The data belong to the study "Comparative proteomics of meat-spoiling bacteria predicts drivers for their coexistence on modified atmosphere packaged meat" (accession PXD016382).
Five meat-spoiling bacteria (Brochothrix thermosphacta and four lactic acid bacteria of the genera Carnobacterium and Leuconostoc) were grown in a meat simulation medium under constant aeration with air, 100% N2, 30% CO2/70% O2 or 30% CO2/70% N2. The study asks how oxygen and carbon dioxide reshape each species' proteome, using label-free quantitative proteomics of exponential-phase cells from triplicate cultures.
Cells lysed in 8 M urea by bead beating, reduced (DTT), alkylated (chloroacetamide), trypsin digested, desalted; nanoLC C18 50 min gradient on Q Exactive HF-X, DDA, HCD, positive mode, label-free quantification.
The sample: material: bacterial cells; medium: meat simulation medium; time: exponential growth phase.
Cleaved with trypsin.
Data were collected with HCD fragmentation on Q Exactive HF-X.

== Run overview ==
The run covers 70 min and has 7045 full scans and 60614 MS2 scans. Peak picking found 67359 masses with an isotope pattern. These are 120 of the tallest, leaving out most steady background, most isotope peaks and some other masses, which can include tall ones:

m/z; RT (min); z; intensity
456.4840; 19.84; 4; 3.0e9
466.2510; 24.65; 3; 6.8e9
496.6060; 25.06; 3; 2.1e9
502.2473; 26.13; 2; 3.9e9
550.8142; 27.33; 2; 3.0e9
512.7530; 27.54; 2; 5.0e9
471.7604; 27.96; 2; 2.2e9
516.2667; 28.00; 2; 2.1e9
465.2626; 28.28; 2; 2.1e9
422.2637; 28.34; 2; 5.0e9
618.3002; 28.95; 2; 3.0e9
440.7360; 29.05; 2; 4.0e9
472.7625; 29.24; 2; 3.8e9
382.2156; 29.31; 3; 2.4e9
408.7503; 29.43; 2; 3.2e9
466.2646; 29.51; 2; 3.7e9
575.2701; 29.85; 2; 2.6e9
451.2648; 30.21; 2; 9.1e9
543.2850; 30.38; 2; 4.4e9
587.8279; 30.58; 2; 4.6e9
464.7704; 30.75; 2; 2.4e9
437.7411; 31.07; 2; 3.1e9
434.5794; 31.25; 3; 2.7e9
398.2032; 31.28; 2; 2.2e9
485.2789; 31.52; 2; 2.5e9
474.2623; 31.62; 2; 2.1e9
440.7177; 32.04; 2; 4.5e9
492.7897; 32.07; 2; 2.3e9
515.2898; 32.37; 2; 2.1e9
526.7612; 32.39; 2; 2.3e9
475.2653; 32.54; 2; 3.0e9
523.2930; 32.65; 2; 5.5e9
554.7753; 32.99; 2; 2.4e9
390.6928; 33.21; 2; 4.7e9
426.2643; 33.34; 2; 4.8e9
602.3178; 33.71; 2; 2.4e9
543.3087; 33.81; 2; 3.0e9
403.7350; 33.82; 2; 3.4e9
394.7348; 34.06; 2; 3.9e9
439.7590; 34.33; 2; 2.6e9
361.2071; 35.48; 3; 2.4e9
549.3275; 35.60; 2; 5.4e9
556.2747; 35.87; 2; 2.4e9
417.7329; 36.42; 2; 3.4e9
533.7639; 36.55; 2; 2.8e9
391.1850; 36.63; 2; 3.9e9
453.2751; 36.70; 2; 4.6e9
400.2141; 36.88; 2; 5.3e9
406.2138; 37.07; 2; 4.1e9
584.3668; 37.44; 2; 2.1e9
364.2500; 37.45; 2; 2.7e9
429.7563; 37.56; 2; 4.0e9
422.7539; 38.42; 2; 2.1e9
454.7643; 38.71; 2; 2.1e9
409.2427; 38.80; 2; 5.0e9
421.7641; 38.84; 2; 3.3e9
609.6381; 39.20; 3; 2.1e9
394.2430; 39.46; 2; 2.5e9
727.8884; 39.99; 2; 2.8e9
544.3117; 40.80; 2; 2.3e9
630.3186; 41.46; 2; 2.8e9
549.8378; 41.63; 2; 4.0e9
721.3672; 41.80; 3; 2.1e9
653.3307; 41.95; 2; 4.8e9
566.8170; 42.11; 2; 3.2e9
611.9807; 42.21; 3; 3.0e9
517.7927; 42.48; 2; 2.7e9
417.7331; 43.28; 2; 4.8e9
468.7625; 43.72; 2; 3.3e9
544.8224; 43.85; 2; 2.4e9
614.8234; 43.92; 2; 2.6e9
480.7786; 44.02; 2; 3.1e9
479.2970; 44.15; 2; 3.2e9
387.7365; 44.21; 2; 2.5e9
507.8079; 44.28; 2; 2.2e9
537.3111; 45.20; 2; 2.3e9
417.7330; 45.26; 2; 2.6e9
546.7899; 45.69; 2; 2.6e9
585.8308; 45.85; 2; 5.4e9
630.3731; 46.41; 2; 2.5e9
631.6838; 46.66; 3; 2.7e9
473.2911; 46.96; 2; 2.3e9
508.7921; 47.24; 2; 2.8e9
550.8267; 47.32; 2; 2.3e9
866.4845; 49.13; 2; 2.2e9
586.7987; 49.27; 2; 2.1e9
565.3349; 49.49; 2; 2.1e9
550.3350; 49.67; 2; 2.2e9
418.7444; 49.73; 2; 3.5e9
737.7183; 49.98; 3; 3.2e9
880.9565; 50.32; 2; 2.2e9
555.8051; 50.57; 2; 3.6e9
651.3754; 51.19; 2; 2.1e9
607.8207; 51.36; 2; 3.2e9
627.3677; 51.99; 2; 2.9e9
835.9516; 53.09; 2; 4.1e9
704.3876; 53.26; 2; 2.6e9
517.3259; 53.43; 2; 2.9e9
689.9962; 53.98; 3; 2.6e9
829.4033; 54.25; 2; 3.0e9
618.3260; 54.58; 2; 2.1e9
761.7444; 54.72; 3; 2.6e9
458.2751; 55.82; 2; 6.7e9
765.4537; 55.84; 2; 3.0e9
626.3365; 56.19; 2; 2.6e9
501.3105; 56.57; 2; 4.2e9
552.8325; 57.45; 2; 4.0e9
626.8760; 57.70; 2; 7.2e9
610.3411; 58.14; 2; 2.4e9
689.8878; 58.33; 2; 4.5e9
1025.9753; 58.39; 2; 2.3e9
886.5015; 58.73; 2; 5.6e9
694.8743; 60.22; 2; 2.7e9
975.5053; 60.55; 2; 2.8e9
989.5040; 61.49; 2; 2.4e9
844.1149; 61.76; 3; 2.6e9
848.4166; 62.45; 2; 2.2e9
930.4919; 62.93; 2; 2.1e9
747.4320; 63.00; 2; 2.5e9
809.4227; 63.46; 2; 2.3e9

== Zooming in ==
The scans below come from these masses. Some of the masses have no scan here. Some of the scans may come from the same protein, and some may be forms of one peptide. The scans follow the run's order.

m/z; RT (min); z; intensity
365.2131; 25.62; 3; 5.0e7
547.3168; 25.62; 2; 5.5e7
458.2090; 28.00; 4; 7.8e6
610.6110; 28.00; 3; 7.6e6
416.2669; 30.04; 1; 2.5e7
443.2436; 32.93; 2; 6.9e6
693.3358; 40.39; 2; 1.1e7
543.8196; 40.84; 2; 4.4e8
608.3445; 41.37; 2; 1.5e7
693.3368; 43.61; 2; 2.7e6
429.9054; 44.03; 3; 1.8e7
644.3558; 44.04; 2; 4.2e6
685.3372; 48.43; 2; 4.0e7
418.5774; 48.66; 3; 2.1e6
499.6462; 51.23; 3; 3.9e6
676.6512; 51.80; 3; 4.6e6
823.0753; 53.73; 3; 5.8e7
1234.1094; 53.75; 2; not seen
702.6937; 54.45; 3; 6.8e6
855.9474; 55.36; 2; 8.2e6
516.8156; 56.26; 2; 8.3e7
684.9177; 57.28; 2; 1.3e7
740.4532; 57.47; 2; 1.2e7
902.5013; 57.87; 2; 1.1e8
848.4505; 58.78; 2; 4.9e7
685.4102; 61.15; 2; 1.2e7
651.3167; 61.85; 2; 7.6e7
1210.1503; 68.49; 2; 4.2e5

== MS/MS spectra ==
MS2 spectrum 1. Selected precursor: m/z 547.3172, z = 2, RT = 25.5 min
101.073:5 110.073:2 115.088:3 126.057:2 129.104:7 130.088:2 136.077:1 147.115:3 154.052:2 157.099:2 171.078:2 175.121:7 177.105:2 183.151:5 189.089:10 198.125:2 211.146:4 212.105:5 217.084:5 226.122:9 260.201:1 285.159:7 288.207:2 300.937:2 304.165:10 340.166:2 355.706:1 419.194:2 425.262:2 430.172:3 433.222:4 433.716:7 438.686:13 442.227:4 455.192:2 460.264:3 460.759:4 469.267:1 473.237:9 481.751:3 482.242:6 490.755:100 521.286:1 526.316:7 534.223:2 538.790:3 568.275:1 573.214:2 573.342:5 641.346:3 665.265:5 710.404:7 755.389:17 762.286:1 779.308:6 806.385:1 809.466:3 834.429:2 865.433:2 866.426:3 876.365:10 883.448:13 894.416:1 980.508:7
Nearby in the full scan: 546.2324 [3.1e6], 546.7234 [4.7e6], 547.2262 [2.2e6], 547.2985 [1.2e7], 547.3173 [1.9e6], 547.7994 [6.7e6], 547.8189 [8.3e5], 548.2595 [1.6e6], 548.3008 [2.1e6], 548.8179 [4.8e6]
Peak labels: [(147.115, "y1 +K"), (260.201, "y2 +I"), (573.342, "y5 +GQQ"), (710.404, "y6 +H"), (355.706, "y6++"), (809.466, "y7 +V"), (469.267, "y8++ +Q"), (157.099, "b2 +GV"), (285.159, "b3 +Q"), (521.286, "b5 +VH"), (834.429, "b8 +GQQ"), (130.088, "y1-NH3"), (460.759, "y8-NH3++"), (129.104, "a2"), (101.073, "imm(Q)"), (110.073, "imm(H)")]
Match: GVQVHGQQIK
Chance of being right: 90%
From: Two-component system regulator (C122C_1500, A0ABM9V6X1)
Likely also present: IPQNDTHIR (2+, m/z 547.30): y1 175.121, b2 211.146, y2 288.207, y4 526.316, b5 568.275, y5 641.346, y6 755.389, b7 806.385, y7 883.448, y8 980.508

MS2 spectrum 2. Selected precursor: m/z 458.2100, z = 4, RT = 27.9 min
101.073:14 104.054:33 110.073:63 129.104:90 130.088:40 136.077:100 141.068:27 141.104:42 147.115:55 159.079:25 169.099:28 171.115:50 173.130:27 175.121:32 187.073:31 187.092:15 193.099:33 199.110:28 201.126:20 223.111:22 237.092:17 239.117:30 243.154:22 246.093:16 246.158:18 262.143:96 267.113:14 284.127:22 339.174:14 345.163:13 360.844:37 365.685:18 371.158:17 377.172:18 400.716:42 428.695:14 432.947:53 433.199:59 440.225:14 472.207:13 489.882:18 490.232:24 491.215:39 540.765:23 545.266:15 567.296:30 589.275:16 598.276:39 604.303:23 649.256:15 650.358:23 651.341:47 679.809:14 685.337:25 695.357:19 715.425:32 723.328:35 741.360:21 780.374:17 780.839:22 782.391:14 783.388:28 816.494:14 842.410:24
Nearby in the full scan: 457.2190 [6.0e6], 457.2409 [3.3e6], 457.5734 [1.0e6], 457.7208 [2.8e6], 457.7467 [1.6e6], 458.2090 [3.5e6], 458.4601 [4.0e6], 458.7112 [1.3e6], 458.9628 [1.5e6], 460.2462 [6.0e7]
Peak labels: [(147.115, "y1 +K"), (262.143, "y2 +D"), (377.172, "y3 +D"), (491.215, "y4 +N"), (604.303, "y5 +L"), (741.360, "y6 +H"), (842.410, "y7 +T"), (490.232, "y8++ +H"), (540.765, "y9++ +T"), (360.844, "y9+++"), (598.276, "y10++ +D"), (679.809, "y11++ +Y"), (723.328, "y12++ +S"), (780.839, "y13++ +D"), (432.947, "y15++++ +PA"), (199.110, "b2 +TP"), (472.207, "b5 +ADS"), (129.104, "y1-H2O"), (130.088, "y1-NH3"), (589.275, "y10-H2O++"), (171.115, "a2"), (141.104, "internal PA-CO"), (159.079, "internal AD-CO"), (169.099, "internal PA"), (187.073, "internal AD"), (239.117, "internal TH"), (284.127, "internal PAD"), (371.158, "internal PADS"), (649.256, "internal PADSYD"), (110.073, "imm(H)"), (136.077, "imm(Y)"), (433.199, "y15++++ iso1")]
Match: TPADSYDTHTHLNDDK
Chance of being right: 99%
From: TatD family hydrolase (KIJ12_01295, A0A9Q3SWU4)

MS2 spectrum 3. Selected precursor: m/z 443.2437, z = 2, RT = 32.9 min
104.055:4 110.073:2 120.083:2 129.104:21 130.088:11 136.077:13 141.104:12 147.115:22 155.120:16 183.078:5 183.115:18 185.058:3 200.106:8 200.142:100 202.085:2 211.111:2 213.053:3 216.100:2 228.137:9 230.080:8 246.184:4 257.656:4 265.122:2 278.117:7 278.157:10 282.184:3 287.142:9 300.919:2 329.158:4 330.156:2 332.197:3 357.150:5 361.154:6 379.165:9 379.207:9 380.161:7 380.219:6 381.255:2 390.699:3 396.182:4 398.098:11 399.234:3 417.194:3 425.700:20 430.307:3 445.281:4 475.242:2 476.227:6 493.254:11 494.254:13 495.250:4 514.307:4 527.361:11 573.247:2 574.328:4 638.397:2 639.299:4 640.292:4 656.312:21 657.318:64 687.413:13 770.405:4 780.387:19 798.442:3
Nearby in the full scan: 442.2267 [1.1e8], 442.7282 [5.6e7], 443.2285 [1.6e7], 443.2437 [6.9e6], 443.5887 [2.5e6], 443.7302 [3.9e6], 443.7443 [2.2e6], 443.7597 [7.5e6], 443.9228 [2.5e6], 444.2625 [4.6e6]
Peak labels: [(147.115, "y1 +K"), (246.184, "y2 +V"), (430.307, "y4 +AL"), (527.361, "y5 +P"), (230.080, "b2 +DN"), (129.104, "y1-H2O"), (130.088, "y1-NH3"), (638.397, "y6-H2O"), (213.053, "b2-NH3"), (202.085, "a2")]
Match: DNEPALVK
Chance of being right: 90%
From: TatD family hydrolase (KIJ12_01295, A0A9Q3SWU4)

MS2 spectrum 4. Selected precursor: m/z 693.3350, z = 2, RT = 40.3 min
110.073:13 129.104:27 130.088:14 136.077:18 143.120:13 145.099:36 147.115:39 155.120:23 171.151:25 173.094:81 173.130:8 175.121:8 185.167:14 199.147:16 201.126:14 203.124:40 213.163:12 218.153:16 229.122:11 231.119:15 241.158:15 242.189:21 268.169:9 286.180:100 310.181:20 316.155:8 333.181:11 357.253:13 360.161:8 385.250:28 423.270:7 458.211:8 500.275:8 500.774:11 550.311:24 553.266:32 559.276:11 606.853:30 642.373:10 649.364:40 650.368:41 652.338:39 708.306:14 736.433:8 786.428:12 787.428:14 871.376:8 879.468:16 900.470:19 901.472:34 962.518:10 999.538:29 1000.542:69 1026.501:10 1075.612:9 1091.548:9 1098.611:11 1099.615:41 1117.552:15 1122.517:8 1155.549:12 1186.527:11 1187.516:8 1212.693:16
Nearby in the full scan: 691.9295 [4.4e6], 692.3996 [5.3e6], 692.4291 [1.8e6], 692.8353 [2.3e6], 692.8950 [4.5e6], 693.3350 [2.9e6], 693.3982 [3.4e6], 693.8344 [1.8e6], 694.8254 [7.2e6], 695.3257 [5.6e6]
Peak labels: [(147.115, "y1 +K"), (218.153, "y2 +A"), (333.181, "y3 +D"), (553.266, "y5 +GY"), (652.338, "y6 +V"), (879.468, "y8 +NI"), (1026.501, "y9 +M[+15.9949]"), (1155.549, "y10 +E"), (231.119, "b2 +VM"), (360.161, "b3 +E"), (129.104, "y1-H2O"), (130.088, "y1-NH3"), (201.126, "y2-NH3"), (316.155, "y3-NH3"), (1091.548, "y10-CH4SO"), (203.124, "a2"), (136.077, "imm(Y)")]
Match: VMEM[+15.9949]NIVGYDAK
Chance of being right: 99%
From: TatD family hydrolase (KIJ12_01295, A0A9Q3SWU4)

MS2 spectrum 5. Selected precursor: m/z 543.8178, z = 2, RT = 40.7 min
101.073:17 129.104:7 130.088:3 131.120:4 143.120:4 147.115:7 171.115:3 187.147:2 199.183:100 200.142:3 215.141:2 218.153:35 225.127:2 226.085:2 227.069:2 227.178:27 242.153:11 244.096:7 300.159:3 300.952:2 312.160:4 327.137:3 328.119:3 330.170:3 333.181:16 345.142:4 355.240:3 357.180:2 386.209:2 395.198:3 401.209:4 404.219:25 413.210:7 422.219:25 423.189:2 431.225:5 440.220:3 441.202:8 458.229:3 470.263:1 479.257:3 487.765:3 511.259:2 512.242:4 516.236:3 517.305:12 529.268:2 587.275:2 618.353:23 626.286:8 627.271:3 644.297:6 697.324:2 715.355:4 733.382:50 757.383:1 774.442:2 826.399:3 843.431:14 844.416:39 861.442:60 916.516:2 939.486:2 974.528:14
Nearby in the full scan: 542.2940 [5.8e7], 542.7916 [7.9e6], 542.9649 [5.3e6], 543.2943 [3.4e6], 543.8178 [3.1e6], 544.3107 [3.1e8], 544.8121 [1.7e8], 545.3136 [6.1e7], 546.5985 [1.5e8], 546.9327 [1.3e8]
Peak labels: [(147.115, "y1 +K"), (218.153, "y2 +A"), (300.159, "b3 +LAD"), (357.180, "b4 +G"), (458.229, "b5 +T"), (529.268, "b6 +A"), (129.104, "y1-H2O"), (130.088, "y1-NH3"), (200.142, "y2-H2O"), (440.220, "b5-H2O"), (511.259, "b6-H2O")]
Match: LADGTALLNAK
Chance of being right: 85%
Alternatives: another sequence or form 15%
From: YhgE/Pip domain-containing protein (RAK27_01965, A0AAW9K0X0, Carnobacterium maltaromaticum)
Likely also present: LLQDTLADAK (2+, m/z 544.31): b2 227.178, y3 333.181, b3 355.240, y4 404.219, b4 470.263, y5 517.305, y6 618.353, y7 733.382, y8 861.442, y9 974.528

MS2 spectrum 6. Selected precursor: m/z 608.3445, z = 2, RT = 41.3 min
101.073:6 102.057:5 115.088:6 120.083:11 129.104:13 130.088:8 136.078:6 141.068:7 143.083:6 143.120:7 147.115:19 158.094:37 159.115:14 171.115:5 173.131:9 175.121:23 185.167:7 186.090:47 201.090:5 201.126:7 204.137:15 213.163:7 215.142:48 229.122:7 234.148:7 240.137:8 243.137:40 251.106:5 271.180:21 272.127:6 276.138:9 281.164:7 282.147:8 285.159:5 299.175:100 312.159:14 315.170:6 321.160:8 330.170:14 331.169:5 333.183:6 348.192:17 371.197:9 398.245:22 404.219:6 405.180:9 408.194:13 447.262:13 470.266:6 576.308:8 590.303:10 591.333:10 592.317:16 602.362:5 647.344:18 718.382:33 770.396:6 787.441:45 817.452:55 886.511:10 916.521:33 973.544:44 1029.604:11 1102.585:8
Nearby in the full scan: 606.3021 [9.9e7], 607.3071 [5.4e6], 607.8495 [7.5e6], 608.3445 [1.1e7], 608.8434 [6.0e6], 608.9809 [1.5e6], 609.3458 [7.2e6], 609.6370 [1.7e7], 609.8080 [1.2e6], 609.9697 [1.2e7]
Peak labels: [(147.115, "y1 +K"), (602.362, "y5"), (787.441, "y7 +GQ"), (886.511, "y8 +V"), (973.544, "y9 +S"), (1102.585, "y10 +E"), (243.137, "b2 +LE"), (330.170, "b3 +S"), (129.104, "y1-H2O"), (130.088, "y1-NH3"), (312.159, "b3-H2O"), (215.142, "a2"), (285.159, "internal VGQ"), (101.073, "imm(Q)"), (102.057, "imm(E)")]
Match: LESVGQNDLIK
Chance of being right: 90%
From: Two-component system regulator (C122C_1500, A0ABM9V6X1)

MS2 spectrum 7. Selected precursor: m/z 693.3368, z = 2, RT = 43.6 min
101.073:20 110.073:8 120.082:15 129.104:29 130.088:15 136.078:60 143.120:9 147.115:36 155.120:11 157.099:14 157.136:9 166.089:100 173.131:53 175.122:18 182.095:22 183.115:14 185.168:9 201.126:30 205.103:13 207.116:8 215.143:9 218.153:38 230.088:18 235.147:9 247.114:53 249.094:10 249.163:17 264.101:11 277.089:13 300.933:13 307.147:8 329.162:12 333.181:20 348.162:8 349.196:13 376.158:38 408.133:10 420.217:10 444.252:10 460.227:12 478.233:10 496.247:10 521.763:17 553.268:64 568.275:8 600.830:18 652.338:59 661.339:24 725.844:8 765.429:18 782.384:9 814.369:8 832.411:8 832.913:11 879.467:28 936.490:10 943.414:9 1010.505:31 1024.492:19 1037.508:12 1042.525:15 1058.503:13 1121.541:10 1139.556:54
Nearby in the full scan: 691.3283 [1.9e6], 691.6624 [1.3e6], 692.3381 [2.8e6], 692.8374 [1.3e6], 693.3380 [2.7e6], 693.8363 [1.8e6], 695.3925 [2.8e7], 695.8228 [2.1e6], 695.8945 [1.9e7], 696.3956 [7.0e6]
The same precursor as scan 4, but 3 min later. A modification may sit on another residue here, which would move the fragments between the two sites. Recurring here: scan 4's y1, y2, y3, y5, y6 and y8.
Peak labels: [(147.115, "y1 +K"), (218.153, "y2 +A"), (333.181, "y3 +D"), (496.247, "y4 +Y"), (553.268, "y5 +G"), (652.338, "y6 +V"), (765.429, "y7 +I"), (879.467, "y8 +N"), (1010.505, "y9 +M"), (1139.556, "y10 +E"), (247.114, "b2 +VM[+15.9949]"), (376.158, "b3 +E"), (129.104, "y1-H2O"), (130.088, "y1-NH3"), (201.126, "y2-NH3"), (478.233, "y4-H2O"), (1121.541, "y10-H2O"), (183.115, "b2-CH4SO"), (348.162, "a3"), (661.339, "precursor-CH4SO++"), (157.099, "internal VG"), (249.094, "internal M[+15.9949]E-CO"), (277.089, "internal M[+15.9949]E"), (408.133, "internal M[+15.9949]EM"), (136.078, "imm(Y)")]
Match: VM[+15.9949]EMNIVGYDAK
Chance of being right: 99%
From: TatD family hydrolase (KIJ12_01295, A0A9Q3SWU4)

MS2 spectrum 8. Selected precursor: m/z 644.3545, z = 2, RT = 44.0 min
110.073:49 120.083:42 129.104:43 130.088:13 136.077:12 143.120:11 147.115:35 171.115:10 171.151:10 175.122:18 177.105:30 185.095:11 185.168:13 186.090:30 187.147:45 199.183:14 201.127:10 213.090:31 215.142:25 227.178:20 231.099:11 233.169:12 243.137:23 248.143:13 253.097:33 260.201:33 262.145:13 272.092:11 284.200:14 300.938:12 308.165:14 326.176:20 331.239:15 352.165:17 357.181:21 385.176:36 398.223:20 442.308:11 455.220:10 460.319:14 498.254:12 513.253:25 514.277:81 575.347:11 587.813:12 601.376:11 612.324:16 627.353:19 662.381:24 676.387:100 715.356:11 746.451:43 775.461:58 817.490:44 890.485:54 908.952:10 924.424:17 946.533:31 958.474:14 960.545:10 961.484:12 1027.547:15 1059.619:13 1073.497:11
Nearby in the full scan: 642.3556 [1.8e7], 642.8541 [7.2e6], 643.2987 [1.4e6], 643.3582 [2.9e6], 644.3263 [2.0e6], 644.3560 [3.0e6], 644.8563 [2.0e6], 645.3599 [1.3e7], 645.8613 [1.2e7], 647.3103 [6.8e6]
Peak labels: [(175.122, "y1 +R"), (676.387, "y6"), (775.461, "y7 +V"), (890.485, "y8 +D"), (1027.547, "y9 +H"), (514.277, "y9++"), (587.813, "y10++ +F"), (398.223, "b3 +LFH"), (513.253, "b4 +D"), (612.324, "b5 +V"), (233.169, "a2"), (352.165, "internal HDV"), (110.073, "imm(H)"), (120.083, "imm(F)"), (136.077, "imm(Y)")]
Match: LFHDVPAYIGR
Chance of being right: 99%
From: TatD family hydrolase (KIJ12_01295, A0A9Q3SWU4)

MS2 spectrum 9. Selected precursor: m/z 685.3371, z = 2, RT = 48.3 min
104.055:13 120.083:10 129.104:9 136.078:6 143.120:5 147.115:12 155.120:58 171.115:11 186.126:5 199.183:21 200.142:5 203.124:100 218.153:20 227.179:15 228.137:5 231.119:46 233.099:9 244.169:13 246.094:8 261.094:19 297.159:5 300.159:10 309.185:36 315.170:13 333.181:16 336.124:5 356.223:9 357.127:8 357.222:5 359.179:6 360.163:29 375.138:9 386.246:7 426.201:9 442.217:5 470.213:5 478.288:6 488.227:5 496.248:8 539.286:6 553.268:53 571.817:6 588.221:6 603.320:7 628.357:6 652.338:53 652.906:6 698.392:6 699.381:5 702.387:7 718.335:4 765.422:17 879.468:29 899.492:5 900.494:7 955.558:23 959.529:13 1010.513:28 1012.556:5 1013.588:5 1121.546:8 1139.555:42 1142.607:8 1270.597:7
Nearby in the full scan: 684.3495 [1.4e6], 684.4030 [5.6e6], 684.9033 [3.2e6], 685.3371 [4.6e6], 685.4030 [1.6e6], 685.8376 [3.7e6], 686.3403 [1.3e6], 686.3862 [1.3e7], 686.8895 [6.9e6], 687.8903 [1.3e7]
Relative to scan 4, the neutral mass is about 16.00 Da lighter. The peaks in common include that scan's b2, b3, y1, y2, y3, y5, y6 and y8. Moved by the same mass: that scan's y9 to 1010.513, y10 to 1139.555.
Peak labels: [(147.115, "y1 +K"), (218.153, "y2 +A"), (333.181, "y3 +D"), (496.248, "y4 +Y"), (553.268, "y5 +G"), (652.338, "y6 +V"), (765.422, "y7 +I"), (879.468, "y8 +N"), (1010.513, "y9 +M"), (1139.555, "y10 +E"), (1270.597, "y11 +M"), (231.119, "b2 +VM"), (360.163, "b3 +E"), (718.335, "b6 +MNI"), (129.104, "y1-H2O"), (200.142, "y2-H2O"), (315.170, "y3-H2O"), (1121.546, "y10-H2O"), (588.221, "b5-NH3"), (203.124, "a2"), (228.137, "internal NI"), (233.099, "internal ME-CO"), (246.094, "internal MN"), (261.094, "internal ME"), (336.124, "internal GYD"), (357.127, "internal EMN-H2O"), (359.179, "internal MNI"), (375.138, "internal EMN"), (488.227, "internal EMNI"), (104.055, "imm(M)"), (136.078, "imm(Y)")]
Match: VMEMNIVGYDAK
Chance of being right: 99%
From: TatD family hydrolase (KIJ12_01295, A0A9Q3SWU4)

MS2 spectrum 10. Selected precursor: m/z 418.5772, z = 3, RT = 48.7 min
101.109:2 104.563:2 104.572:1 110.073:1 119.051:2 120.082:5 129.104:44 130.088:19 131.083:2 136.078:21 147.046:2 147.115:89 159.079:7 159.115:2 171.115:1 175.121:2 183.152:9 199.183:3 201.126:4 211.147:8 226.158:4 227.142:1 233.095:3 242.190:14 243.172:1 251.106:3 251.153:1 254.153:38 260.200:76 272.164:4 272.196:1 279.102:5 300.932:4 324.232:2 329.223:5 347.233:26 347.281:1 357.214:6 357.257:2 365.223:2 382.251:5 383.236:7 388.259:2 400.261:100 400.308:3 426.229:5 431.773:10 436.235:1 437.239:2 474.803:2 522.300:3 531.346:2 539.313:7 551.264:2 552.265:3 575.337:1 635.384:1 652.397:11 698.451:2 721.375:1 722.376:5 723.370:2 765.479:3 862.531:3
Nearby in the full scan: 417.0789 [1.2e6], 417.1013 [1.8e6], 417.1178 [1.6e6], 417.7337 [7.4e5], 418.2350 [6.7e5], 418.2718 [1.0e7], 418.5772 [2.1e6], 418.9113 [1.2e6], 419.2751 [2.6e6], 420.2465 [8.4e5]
Peak labels: [(175.121, "y1 +R"), (426.229, "y3 +HN"), (539.313, "y4 +I"), (652.397, "y5 +I"), (765.479, "y6 +I"), (862.531, "y7 +P"), (431.773, "y7++"), (279.102, "b2 +YD"), (251.106, "a2"), (110.073, "imm(H)"), (136.078, "imm(Y)")]
Match: YDLPIIIHNR
Chance of being right: 90%
From: TatD family hydrolase (KIJ12_01295, A0A9Q3SWU4)

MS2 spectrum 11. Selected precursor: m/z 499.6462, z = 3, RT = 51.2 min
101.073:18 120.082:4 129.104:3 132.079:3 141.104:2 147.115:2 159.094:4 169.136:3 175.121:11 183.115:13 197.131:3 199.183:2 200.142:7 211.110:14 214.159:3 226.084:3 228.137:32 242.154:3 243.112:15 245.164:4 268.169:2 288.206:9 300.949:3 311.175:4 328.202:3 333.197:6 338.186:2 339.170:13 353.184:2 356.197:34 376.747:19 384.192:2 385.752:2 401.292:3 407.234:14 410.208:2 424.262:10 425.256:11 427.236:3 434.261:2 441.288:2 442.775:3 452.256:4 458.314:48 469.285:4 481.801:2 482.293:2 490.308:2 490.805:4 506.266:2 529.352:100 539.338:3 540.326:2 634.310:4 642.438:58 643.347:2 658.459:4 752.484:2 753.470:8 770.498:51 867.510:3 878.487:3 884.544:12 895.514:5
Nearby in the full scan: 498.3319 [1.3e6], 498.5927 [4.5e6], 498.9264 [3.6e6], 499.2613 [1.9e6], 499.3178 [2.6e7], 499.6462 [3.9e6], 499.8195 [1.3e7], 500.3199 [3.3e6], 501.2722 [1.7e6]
Peak labels: none
Match: unknown

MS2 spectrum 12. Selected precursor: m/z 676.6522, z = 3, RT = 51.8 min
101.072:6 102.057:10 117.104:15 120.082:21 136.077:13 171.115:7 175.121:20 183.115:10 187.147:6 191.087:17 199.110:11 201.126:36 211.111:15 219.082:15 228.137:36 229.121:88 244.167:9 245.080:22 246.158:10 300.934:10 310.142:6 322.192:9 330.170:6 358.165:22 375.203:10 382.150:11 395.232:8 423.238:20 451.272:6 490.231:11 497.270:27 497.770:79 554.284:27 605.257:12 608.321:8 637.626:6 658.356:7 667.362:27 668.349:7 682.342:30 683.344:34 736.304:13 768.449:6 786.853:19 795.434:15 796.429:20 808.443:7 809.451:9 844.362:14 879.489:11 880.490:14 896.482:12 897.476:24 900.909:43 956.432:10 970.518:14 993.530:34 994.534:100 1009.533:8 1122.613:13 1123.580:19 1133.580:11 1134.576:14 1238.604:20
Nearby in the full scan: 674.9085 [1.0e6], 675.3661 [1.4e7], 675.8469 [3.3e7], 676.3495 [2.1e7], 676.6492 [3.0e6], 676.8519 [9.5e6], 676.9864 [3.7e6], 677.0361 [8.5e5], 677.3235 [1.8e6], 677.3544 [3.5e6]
Peak labels: none
Match: no peptide assigned

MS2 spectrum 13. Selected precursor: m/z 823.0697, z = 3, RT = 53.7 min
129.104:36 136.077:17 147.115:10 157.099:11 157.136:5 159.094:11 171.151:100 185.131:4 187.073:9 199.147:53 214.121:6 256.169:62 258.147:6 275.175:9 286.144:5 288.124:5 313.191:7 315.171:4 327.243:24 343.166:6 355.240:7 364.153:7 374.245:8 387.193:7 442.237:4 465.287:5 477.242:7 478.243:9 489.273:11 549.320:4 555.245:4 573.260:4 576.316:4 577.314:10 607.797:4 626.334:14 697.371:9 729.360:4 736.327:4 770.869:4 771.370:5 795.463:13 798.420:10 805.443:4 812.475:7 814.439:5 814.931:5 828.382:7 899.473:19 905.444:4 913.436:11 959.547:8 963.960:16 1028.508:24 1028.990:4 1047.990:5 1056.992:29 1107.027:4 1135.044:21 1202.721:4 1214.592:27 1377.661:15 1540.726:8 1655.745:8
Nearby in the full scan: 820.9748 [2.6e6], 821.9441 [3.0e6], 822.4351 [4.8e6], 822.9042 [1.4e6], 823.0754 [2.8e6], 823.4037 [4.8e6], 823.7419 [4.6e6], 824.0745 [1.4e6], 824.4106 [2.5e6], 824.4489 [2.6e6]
Peak labels: [(147.115, "y1 +K"), (275.175, "y2 +Q"), (374.245, "y3 +V"), (489.273, "y4 +D"), (626.334, "y5 +H"), (697.371, "y6 +A"), (798.420, "y7 +T"), (899.473, "y8 +T"), (1028.508, "y9 +E"), (1214.592, "y10 +W"), (607.797, "y10++"), (1377.661, "y11 +Y"), (1540.726, "y12 +Y"), (770.869, "y12++"), (1655.745, "y13 +D"), (828.382, "y13++"), (913.436, "y15++ +GL"), (963.960, "y16++ +T"), (1056.992, "y18++ +GE"), (1135.044, "y20++ +GV"), (199.147, "b2 +VV"), (256.169, "b3 +G"), (355.240, "b4 +V"), (129.104, "y1-H2O"), (258.147, "y2-NH3"), (1047.990, "y18-H2O++"), (171.151, "a2"), (327.243, "a4"), (157.099, "internal VG"), (187.073, "internal GE"), (214.121, "internal GVG"), (286.144, "internal VGE"), (288.124, "internal GET"), (313.191, "internal VGVG"), (343.166, "internal DVQ"), (387.193, "internal VGET"), (136.077, "imm(Y)"), (159.094, "imm(W)"), (771.370, "y12++ iso1")]
Match: VVGVGETGLDYYWETTAHDVQK
Chance of being right: 90%
From: TatD family hydrolase (KIJ12_01295, A0A9Q3SWU4)

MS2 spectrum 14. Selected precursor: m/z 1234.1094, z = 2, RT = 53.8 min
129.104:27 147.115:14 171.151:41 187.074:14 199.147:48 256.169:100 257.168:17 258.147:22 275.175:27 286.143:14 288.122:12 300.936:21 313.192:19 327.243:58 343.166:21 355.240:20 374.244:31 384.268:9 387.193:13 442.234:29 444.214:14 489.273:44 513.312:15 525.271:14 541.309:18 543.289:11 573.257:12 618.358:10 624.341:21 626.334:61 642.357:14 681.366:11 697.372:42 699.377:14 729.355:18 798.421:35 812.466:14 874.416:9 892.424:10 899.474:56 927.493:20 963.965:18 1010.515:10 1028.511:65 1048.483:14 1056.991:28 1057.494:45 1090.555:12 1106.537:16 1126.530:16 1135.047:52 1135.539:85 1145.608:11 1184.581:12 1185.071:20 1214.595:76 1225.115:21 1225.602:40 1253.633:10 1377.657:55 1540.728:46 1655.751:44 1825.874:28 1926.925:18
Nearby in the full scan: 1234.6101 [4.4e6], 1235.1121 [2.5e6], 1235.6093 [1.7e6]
The same neutral mass as scan 13, at another charge and at about the same time. Shared peaks include scan 13's y9, y10, y11, y12, y13, y16++, y18++ and y20++.
Peak labels: [(147.115, "y1 +K"), (275.175, "y2 +Q"), (374.244, "y3 +V"), (489.273, "y4 +D"), (626.334, "y5 +H"), (697.372, "y6 +A"), (798.421, "y7 +T"), (899.474, "y8 +T"), (1028.511, "y9 +E"), (1214.595, "y10 +W"), (1377.657, "y11 +Y"), (1540.728, "y12 +Y"), (1655.751, "y13 +D"), (1825.874, "y15 +GL"), (1926.925, "y16 +T"), (963.965, "y16++"), (1056.991, "y18++ +GE"), (1106.537, "y19++ +V"), (1135.047, "y20++ +G"), (1184.581, "y21++ +V"), (199.147, "b2 +VV"), (256.169, "b3 +G"), (355.240, "b4 +V"), (541.309, "b6 +GE"), (642.357, "b7 +T"), (699.377, "b8 +G"), (812.466, "b9 +L"), (927.493, "b10 +D"), (1090.555, "b11 +Y"), (1253.633, "b12 +Y"), (129.104, "y1-H2O"), (258.147, "y2-NH3"), (1010.515, "y9-H2O"), (1048.483, "y18-NH3++"), (1126.530, "y20-NH3++"), (624.341, "b7-H2O"), (681.366, "b8-H2O"), (171.151, "a2"), (327.243, "a4"), (513.312, "a6"), (1225.115, "precursor-H2O++"), (1225.602, "precursor-NH3++"), (187.074, "internal GE"), (286.143, "internal VGE"), (288.122, "internal GET"), (313.192, "internal VGVG"), (343.166, "internal DVQ"), (387.193, "internal VGET"), (1057.494, "y18++ iso1"), (1135.539, "y20++ iso1")]
Match: VVGVGETGLDYYWETTAHDVQK
Chance of being right: 99%
From: TatD family hydrolase (KIJ12_01295, A0A9Q3SWU4)

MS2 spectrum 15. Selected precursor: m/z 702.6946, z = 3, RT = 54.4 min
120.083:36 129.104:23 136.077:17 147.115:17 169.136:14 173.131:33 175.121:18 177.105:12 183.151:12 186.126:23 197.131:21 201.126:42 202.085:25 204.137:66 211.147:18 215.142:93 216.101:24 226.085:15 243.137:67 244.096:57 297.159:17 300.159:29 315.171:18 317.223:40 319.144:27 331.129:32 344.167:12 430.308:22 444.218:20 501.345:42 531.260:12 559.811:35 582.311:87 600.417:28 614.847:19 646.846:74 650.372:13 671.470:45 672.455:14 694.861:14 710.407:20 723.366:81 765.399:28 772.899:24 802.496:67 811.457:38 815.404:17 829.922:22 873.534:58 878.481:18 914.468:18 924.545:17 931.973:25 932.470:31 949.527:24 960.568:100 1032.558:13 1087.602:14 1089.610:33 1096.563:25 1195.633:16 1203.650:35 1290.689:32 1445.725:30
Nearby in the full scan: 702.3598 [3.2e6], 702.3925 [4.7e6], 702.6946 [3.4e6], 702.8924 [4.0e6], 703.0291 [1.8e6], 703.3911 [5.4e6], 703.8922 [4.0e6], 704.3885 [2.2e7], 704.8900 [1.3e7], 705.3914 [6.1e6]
Peak labels: [(175.121, "y1 +R"), (582.311, "y4 +PFY"), (710.407, "y5 +K"), (811.457, "y6 +T"), (924.545, "y7 +L"), (1087.602, "y8 +Y"), (694.861, "y11++ +ADD"), (1445.725, "y12 +G"), (723.366, "y12++"), (772.899, "y13++ +V"), (829.922, "y14++ +N"), (931.973, "y16++ +GF"), (243.137, "b2 +IE"), (300.159, "b3 +G"), (215.142, "a2"), (244.096, "internal GAD"), (319.144, "internal GFN"), (120.083, "imm(F)"), (136.077, "imm(Y)"), (932.470, "y16++ iso1")]
Match: IEGFNVGADDYLTKPFYR picked at isotope +1
Chance of being right: 99%
From: Two-component system regulator (C122C_1500, A0ABM9V6X1)

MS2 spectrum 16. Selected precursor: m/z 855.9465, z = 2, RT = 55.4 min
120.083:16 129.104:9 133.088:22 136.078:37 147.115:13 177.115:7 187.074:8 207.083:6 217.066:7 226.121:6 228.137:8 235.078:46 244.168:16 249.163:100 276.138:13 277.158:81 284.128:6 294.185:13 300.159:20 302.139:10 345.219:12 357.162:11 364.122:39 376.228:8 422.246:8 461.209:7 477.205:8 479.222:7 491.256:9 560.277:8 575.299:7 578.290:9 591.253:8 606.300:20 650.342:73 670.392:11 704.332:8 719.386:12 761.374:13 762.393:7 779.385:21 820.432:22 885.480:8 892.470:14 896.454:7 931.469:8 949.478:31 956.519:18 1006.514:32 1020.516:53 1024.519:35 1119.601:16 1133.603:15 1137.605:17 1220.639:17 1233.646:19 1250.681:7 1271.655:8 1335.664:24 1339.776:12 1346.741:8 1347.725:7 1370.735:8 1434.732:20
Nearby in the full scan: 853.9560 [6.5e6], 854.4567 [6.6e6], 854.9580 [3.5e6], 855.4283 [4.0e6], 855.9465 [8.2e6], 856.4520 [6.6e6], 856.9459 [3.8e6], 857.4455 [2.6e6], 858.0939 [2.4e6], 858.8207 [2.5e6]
Peak labels: [(147.115, "y1 +K"), (244.168, "y2 +P"), (345.219, "y3 +T"), (606.300, "y5 +NM[+15.9949]"), (719.386, "y6 +L"), (820.432, "y7 +T"), (949.478, "y8 +E"), (1020.516, "y9 +A"), (1133.603, "y10 +L"), (1220.639, "y11 +S"), (1335.664, "y12 +D"), (1434.732, "y13 +V"), (277.158, "b2 +YI"), (376.228, "b3 +V"), (491.256, "b4 +D"), (578.290, "b5 +S"), (129.104, "y1-H2O"), (885.480, "y8-CH4SO"), (931.469, "y8-H2O"), (956.519, "y9-CH4SO"), (1370.735, "y13-CH4SO"), (560.277, "b5-H2O"), (249.163, "a2"), (228.137, "internal LN"), (284.128, "internal VDS-H2O"), (302.139, "internal VDS"), (136.078, "imm(Y)")]
Match: YIVDSLAETLNM[+15.9949]TPK
Chance of being right: 99%
From: TatD family hydrolase (KIJ12_01295, A0A9Q3SWU4)
Likely also present: M[+15.9949]SELNLNIEPMQFK (2+, m/z 855.43): b2 235.078, y2 294.185, b3 364.122, y3 422.246, b4 477.205, b5 591.253, y5 650.342, y6 779.385, y7 892.470, y8 1006.514, y9 1119.601, y10 1233.646

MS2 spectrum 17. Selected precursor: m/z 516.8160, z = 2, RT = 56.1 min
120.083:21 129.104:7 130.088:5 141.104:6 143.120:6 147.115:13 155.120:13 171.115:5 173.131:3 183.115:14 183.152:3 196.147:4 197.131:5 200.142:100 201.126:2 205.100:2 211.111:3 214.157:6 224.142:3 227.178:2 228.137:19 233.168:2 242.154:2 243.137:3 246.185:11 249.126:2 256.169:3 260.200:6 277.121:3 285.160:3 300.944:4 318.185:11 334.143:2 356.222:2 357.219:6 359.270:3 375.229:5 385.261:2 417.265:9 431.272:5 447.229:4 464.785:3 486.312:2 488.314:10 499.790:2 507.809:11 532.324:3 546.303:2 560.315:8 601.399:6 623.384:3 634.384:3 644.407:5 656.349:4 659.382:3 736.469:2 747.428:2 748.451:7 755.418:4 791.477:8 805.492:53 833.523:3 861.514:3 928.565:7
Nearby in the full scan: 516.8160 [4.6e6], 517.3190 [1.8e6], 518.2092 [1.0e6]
Peak labels: [(147.115, "y1 +K"), (246.185, "y2 +V"), (375.229, "y3 +E"), (488.314, "y4 +L"), (601.399, "y5 +I"), (805.492, "y7 +GF"), (228.137, "b2 +NI"), (285.160, "b3 +G"), (129.104, "y1-H2O"), (130.088, "y1-NH3"), (357.219, "y3-H2O"), (211.111, "b2-NH3"), (200.142, "a2"), (507.809, "precursor-H2O++"), (143.120, "internal IG-CO"), (171.115, "internal IG"), (205.100, "internal GF"), (227.178, "internal IL"), (243.137, "internal LE"), (318.185, "internal IGF"), (356.222, "internal ILE"), (431.272, "internal IGFI"), (120.083, "imm(F)")]
Match: NIGFILEVK
Chance of being right: 99%
From: Two-component system regulator (C122C_1500, A0ABM9V6X1)

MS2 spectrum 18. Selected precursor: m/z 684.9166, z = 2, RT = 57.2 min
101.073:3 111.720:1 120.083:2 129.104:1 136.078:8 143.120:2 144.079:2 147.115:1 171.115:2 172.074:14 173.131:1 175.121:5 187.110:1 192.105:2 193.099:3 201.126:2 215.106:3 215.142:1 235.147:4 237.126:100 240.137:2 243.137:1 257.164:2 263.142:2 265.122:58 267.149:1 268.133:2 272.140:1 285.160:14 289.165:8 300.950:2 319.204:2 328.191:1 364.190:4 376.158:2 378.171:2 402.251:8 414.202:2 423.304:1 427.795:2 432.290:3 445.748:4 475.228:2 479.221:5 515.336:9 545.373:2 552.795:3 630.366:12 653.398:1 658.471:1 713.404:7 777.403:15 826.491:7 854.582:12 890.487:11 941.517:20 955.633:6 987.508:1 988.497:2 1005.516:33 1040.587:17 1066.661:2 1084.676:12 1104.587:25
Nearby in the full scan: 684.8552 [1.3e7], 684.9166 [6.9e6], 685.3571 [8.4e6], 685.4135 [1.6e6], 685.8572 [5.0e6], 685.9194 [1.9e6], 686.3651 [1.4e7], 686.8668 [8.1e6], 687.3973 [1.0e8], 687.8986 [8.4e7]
Peak labels: [(147.115, "y1 +K"), (319.204, "y3 +TA"), (432.290, "y4 +L"), (545.373, "y5 +I"), (854.582, "y8 +PVL"), (427.795, "y8++"), (955.633, "y9 +T"), (1084.676, "y10 +E"), (172.074, "b2 +NG"), (285.160, "b3 +I"), (414.202, "b4 +E"), (129.104, "y1-H2O"), (201.126, "y2-NH3"), (1066.661, "y10-H2O"), (267.149, "b3-H2O"), (268.133, "b3-NH3"), (144.079, "a2"), (257.164, "a3")]
Match: NGIETPVLILTAK
Chance of being right: 99%
From: Two-component system regulator (C122C_1500, A0ABM9V6X1)
Likely also present: TYVDLM[+15.9949]DLLNR (2+, m/z 684.86): y1 175.121, b2 265.122, y2 289.165, b3 364.190, y3 402.251, b4 479.221, y4 515.336, y5 630.366, y6 777.403, y7 890.487, y8 1005.516, y9 1104.587

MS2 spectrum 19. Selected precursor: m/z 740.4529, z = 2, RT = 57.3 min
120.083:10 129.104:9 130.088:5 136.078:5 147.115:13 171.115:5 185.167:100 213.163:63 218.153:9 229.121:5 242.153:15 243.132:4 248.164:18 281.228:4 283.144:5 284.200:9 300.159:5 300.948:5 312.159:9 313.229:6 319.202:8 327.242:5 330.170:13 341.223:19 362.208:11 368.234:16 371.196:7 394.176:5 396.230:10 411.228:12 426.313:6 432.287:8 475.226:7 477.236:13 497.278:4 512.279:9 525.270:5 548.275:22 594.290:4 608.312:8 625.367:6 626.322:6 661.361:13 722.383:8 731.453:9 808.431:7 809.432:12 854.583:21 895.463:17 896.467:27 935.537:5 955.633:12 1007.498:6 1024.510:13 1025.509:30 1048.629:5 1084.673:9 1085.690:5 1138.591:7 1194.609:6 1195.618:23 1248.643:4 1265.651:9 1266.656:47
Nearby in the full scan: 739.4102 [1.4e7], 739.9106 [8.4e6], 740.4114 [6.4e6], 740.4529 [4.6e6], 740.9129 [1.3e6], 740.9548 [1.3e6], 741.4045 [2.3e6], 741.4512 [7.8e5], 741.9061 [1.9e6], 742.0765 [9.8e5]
Against scan 18, this peptide measures about 111.07 Da heavier. Shared peaks include that scan's y1, y3, y4, y8, y9 and y10. Shifted by that mass: scan 18's b2 to 283.144 (b3 here), b3 to 396.230 (b4 here), b4 to 525.270 (b5 here).
Peak labels: [(147.115, "y1 +K"), (218.153, "y2 +A"), (319.202, "y3 +T"), (432.287, "y4 +L"), (854.583, "y8"), (955.633, "y9 +T"), (1084.673, "y10 +E"), (283.144, "b3 +KN[-17.0265]G"), (396.230, "b4 +I"), (525.270, "b5 +E"), (626.322, "b6 +T"), (935.537, "b9 +PVL"), (129.104, "y1-H2O"), (130.088, "y1-NH3"), (608.312, "b6-H2O"), (368.234, "a4"), (497.278, "a5"), (731.453, "precursor-H2O++")]
Match: KN[-17.0265]GIETPVLILTAK
Chance of being right: 70%
Alternatives: another sequence or form 30%
From: Two-component system regulator (C122C_1500, A0ABM9V6X1), if the peptide is right

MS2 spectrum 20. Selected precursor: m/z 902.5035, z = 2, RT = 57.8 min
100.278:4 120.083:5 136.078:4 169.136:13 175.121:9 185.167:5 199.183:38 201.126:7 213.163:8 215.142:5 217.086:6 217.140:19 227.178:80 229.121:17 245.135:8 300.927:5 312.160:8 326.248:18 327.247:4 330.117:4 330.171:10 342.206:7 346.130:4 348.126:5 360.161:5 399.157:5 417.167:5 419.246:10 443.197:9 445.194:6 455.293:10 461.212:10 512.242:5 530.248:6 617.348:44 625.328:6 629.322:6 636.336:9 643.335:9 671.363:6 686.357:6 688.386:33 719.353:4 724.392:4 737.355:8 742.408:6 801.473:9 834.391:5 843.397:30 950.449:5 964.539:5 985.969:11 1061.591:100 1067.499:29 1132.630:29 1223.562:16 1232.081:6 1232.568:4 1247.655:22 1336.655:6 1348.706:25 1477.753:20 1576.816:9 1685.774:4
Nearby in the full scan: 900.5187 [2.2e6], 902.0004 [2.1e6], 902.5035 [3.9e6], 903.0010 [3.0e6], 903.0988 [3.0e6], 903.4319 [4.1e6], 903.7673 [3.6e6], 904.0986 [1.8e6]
Peak labels: [(175.121, "y1 +R"), (419.246, "y3 +PF"), (617.348, "y5 +PT"), (688.386, "y6 +A"), (801.473, "y7 +L"), (964.539, "y8 +Y"), (1061.591, "y9 +P"), (1132.630, "y10 +A"), (1247.655, "y11 +D"), (1348.706, "y12 +T"), (1477.753, "y13 +E"), (1576.816, "y14 +V"), (227.178, "b2 +LL"), (326.248, "b3 +V"), (455.293, "b4 +E"), (671.363, "b6 +TD"), (742.408, "b7 +A"), (724.392, "b7-H2O"), (199.183, "a2"), (185.167, "internal LV-CO"), (201.126, "internal VE-CO"), (213.163, "internal LV"), (217.086, "internal TD"), (229.121, "internal VE"), (312.160, "internal VET-H2O"), (330.171, "internal VET"), (342.206, "internal LVE"), (346.130, "internal ETD"), (417.167, "internal ETDA"), (120.083, "imm(F)"), (136.078, "imm(Y)")]
Match: LLVETDAPYLAPTPFR picked at isotope +1
Chance of being right: 99%
From: TatD family hydrolase (KIJ12_01295, A0A9Q3SWU4)

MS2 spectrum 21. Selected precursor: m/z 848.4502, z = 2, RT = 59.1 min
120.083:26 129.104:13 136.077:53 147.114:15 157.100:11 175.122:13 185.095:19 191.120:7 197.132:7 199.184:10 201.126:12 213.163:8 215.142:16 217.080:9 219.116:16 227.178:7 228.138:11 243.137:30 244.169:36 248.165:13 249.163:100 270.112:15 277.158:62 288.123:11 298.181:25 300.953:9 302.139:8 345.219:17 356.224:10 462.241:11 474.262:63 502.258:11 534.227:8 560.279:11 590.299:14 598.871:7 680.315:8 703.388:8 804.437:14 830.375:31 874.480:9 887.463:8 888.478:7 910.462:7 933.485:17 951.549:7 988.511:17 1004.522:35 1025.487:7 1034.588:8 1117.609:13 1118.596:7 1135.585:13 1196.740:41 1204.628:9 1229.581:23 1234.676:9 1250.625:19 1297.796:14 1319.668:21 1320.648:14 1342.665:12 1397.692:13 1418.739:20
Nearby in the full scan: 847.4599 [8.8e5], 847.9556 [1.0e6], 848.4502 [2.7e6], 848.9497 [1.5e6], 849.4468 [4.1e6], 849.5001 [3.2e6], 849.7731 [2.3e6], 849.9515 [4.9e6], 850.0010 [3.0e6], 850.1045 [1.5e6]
Peak labels: [(147.114, "y1 +K"), (244.169, "y2 +P"), (345.219, "y3 +T"), (590.299, "y5 +NM"), (703.388, "y6 +L"), (804.437, "y7 +T"), (933.485, "y8 +E"), (1004.522, "y9 +A"), (1117.609, "y10 +L"), (1204.628, "y11 +S"), (1319.668, "y12 +D"), (1418.739, "y13 +V"), (277.158, "b2 +YI"), (129.104, "y1-H2O"), (560.279, "b5-H2O"), (249.163, "a2"), (302.139, "internal VDS"), (136.077, "imm(Y)")]
Match: YIVDSLAETLNMTPK picked at isotope +1
Chance of being right: 99%
From: TatD family hydrolase (KIJ12_01295, A0A9Q3SWU4)

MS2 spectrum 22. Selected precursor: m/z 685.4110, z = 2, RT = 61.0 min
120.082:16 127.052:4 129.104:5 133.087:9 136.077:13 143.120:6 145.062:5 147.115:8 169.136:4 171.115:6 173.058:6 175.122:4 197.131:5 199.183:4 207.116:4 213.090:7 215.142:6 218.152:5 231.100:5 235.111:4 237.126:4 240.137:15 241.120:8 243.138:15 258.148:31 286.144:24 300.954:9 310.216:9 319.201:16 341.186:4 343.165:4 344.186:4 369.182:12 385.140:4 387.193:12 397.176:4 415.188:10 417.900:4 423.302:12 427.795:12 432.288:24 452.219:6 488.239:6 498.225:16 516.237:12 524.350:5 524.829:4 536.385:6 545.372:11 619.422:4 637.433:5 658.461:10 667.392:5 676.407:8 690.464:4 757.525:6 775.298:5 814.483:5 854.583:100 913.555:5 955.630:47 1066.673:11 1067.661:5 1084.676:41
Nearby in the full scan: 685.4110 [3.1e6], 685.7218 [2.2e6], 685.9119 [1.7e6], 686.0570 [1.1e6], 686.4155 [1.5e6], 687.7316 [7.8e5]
Against scan 18, the neutral mass is about 0.99 Da heavier. Recurring here: scan 18's y1, y3, y4, y5, y8, y8++, y9 and y10. Shifted by that mass: scan 18's b2 to 173.058, b3 to 286.144, b4 to 415.188.
Peak labels: [(147.115, "y1 +K"), (218.152, "y2 +A"), (319.201, "y3 +T"), (432.288, "y4 +L"), (545.372, "y5 +I"), (658.461, "y6 +L"), (757.525, "y7 +V"), (854.583, "y8 +P"), (427.795, "y8++"), (955.630, "y9 +T"), (1084.676, "y10 +E"), (173.058, "b2 +N[+0.9840]G"), (286.144, "b3 +I"), (415.188, "b4 +E"), (516.237, "b5 +T"), (129.104, "y1-H2O"), (1066.673, "y10-H2O"), (397.176, "b4-H2O"), (498.225, "b5-H2O"), (145.062, "a2"), (258.148, "a3"), (387.193, "a4"), (488.239, "a5"), (676.407, "precursor-H2O++"), (143.120, "internal GI-CO"), (169.136, "internal PV-CO"), (171.115, "internal GI"), (197.131, "internal PV"), (213.090, "internal ET-H2O"), (215.142, "internal LT"), (231.100, "internal ET"), (243.138, "internal IE"), (310.216, "internal PVL"), (344.186, "internal IET"), (423.302, "internal PVLI"), (536.385, "internal PVLIL"), (637.433, "internal PVLILT")]
Match: N[+0.9840]GIETPVLILTAK
Chance of being right: 98%
From: Two-component system regulator (C122C_1500, A0ABM9V6X1)

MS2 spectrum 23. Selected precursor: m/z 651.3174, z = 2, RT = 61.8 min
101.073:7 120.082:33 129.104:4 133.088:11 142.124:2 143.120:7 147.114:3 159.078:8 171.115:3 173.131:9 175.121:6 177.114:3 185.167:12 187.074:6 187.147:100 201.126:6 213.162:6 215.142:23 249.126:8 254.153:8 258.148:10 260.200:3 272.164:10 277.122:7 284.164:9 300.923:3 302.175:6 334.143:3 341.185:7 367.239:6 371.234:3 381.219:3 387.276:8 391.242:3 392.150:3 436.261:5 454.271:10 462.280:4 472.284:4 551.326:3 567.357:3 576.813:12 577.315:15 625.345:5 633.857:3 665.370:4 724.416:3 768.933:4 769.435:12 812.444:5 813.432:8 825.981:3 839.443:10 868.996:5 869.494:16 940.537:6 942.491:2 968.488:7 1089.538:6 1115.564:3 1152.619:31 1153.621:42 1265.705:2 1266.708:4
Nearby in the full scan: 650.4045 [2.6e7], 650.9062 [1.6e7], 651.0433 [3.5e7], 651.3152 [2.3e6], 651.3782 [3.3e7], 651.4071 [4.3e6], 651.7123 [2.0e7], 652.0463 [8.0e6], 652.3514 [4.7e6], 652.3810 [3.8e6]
Peak labels: [(147.114, "y1 +K"), (260.200, "y2 +L"), (391.242, "y3 +M"), (462.280, "y4 +A"), (625.345, "y5 +Y"), (724.416, "y6 +V"), (839.443, "y7 +D"), (968.488, "y8 +E"), (1115.564, "y9 +F"), (187.074, "b2 +DA"), (334.143, "b3 +F"), (129.104, "y1-H2O"), (159.078, "a2"), (120.082, "imm(F)")]
Match: DAFEDVYAMLK
Chance of being right: 99%
From: TatD family hydrolase (KIJ12_01295, A0A9Q3SWU4)

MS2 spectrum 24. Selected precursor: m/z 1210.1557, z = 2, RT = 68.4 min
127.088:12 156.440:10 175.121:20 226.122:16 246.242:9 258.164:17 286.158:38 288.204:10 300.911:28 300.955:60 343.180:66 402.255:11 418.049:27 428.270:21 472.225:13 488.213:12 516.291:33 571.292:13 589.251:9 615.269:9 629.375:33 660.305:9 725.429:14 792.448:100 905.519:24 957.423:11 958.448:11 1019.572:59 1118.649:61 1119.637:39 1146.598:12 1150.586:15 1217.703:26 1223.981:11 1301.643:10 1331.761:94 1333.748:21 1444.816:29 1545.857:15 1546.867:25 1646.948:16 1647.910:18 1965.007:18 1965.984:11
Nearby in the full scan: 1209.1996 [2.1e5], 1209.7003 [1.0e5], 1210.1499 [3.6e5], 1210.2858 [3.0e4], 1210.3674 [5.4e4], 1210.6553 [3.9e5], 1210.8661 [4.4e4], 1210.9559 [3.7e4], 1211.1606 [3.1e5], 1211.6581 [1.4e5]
Peak labels: [(175.121, "y1 +R"), (288.204, "y2 +L"), (402.255, "y3 +N"), (516.291, "y4 +N"), (629.375, "y5 +L"), (792.448, "y6 +Y"), (905.519, "y7 +I"), (1019.572, "y8 +N"), (1118.649, "y9 +V"), (1217.703, "y10 +V"), (1331.761, "y11 +N"), (1444.816, "y12 +I"), (1545.857, "y13 +T"), (1646.948, "y14 +T"), (286.158, "b2 +VW"), (343.180, "b3 +G"), (571.292, "b5 +ID"), (1301.643, "b12"), (957.423, "b9-H2O"), (258.164, "a2"), (472.225, "internal WGID"), (1546.867, "y13 iso1")]
Match: VWGIDSDTTINVVNIYLNNLR
Chance of being right: 99%
From: Two-component system regulator (C122C_1500, A0ABM9V6X1)

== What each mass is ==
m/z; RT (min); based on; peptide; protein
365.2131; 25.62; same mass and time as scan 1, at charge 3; GVQVHGQQIK; Two-component system regulator (A0ABM9V6X1)
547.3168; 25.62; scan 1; GVQVHGQQIK; Two-component system regulator (A0ABM9V6X1)
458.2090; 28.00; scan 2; TPADSYDTHTHLNDDK; TatD family hydrolase (A0A9Q3SWU4)
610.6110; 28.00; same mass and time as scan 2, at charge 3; TPADSYDTHTHLNDDK; TatD family hydrolase (A0A9Q3SWU4)
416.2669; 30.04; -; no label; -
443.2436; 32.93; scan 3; DNEPALVK; TatD family hydrolase (A0A9Q3SWU4)
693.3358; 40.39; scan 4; VMEM[+15.9949]NIVGYDAK; TatD family hydrolase (A0A9Q3SWU4)
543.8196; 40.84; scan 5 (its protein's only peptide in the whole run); LADGTALLNAK; YhgE/Pip domain-containing protein (A0AAW9K0X0) (rests on one peptide)
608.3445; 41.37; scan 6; LESVGQNDLIK; Two-component system regulator (A0ABM9V6X1)
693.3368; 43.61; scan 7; VM[+15.9949]EMNIVGYDAK; TatD family hydrolase (A0A9Q3SWU4)
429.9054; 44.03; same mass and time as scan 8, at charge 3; LFHDVPAYIGR; TatD family hydrolase (A0A9Q3SWU4)
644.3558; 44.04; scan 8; LFHDVPAYIGR; TatD family hydrolase (A0A9Q3SWU4)
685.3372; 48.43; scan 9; VMEMNIVGYDAK; TatD family hydrolase (A0A9Q3SWU4)
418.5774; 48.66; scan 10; YDLPIIIHNR; TatD family hydrolase (A0A9Q3SWU4)
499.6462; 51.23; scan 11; no label; -
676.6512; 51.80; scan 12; no label; -
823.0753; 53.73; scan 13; VVGVGETGLDYYWETTAHDVQK; TatD family hydrolase (A0A9Q3SWU4)
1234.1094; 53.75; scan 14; VVGVGETGLDYYWETTAHDVQK; TatD family hydrolase (A0A9Q3SWU4)
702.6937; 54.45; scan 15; IEGFNVGADDYLTKPFYR picked at isotope +1; Two-component system regulator (A0ABM9V6X1)
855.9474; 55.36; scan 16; YIVDSLAETLNM[+15.9949]TPK; TatD family hydrolase (A0A9Q3SWU4)
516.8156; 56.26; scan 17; NIGFILEVK; Two-component system regulator (A0ABM9V6X1)
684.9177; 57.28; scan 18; NGIETPVLILTAK; Two-component system regulator (A0ABM9V6X1)
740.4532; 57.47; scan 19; KN[-17.0265]GIETPVLILTAK (uncertain); Two-component system regulator (A0ABM9V6X1), if the peptide is right
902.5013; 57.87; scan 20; LLVETDAPYLAPTPFR picked at isotope +1; TatD family hydrolase (A0A9Q3SWU4)
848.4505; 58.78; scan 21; YIVDSLAETLNMTPK picked at isotope +1; TatD family hydrolase (A0A9Q3SWU4)
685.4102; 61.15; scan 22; N[+0.9840]GIETPVLILTAK; Two-component system regulator (A0ABM9V6X1)
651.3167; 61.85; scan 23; DAFEDVYAMLK; TatD family hydrolase (A0A9Q3SWU4)
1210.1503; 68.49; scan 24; VWGIDSDTTINVVNIYLNNLR; Two-component system regulator (A0ABM9V6X1)

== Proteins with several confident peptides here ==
- Scans 1, 6, 15, 17, 18, 22 and 24: 6 peptides of Two-component system regulator (C122C_1500, A0ABM9V6X1). These scans cover residues 72-84, 91-108, 144-153, 182-202, 205-215 and 219-227 of its 229 residues. Scan 19 may belong here too.
- Scans 2, 3, 4, 7, 8, 9, 10, 13, 14, 16, 20, 21 and 23: 9 peptides of TatD family hydrolase (KIJ12_01295, A0A9Q3SWU4). These scans cover residues 9-35, 41-52, 98-119, 132-152, 207-222 and 225-247 of its 265 residues.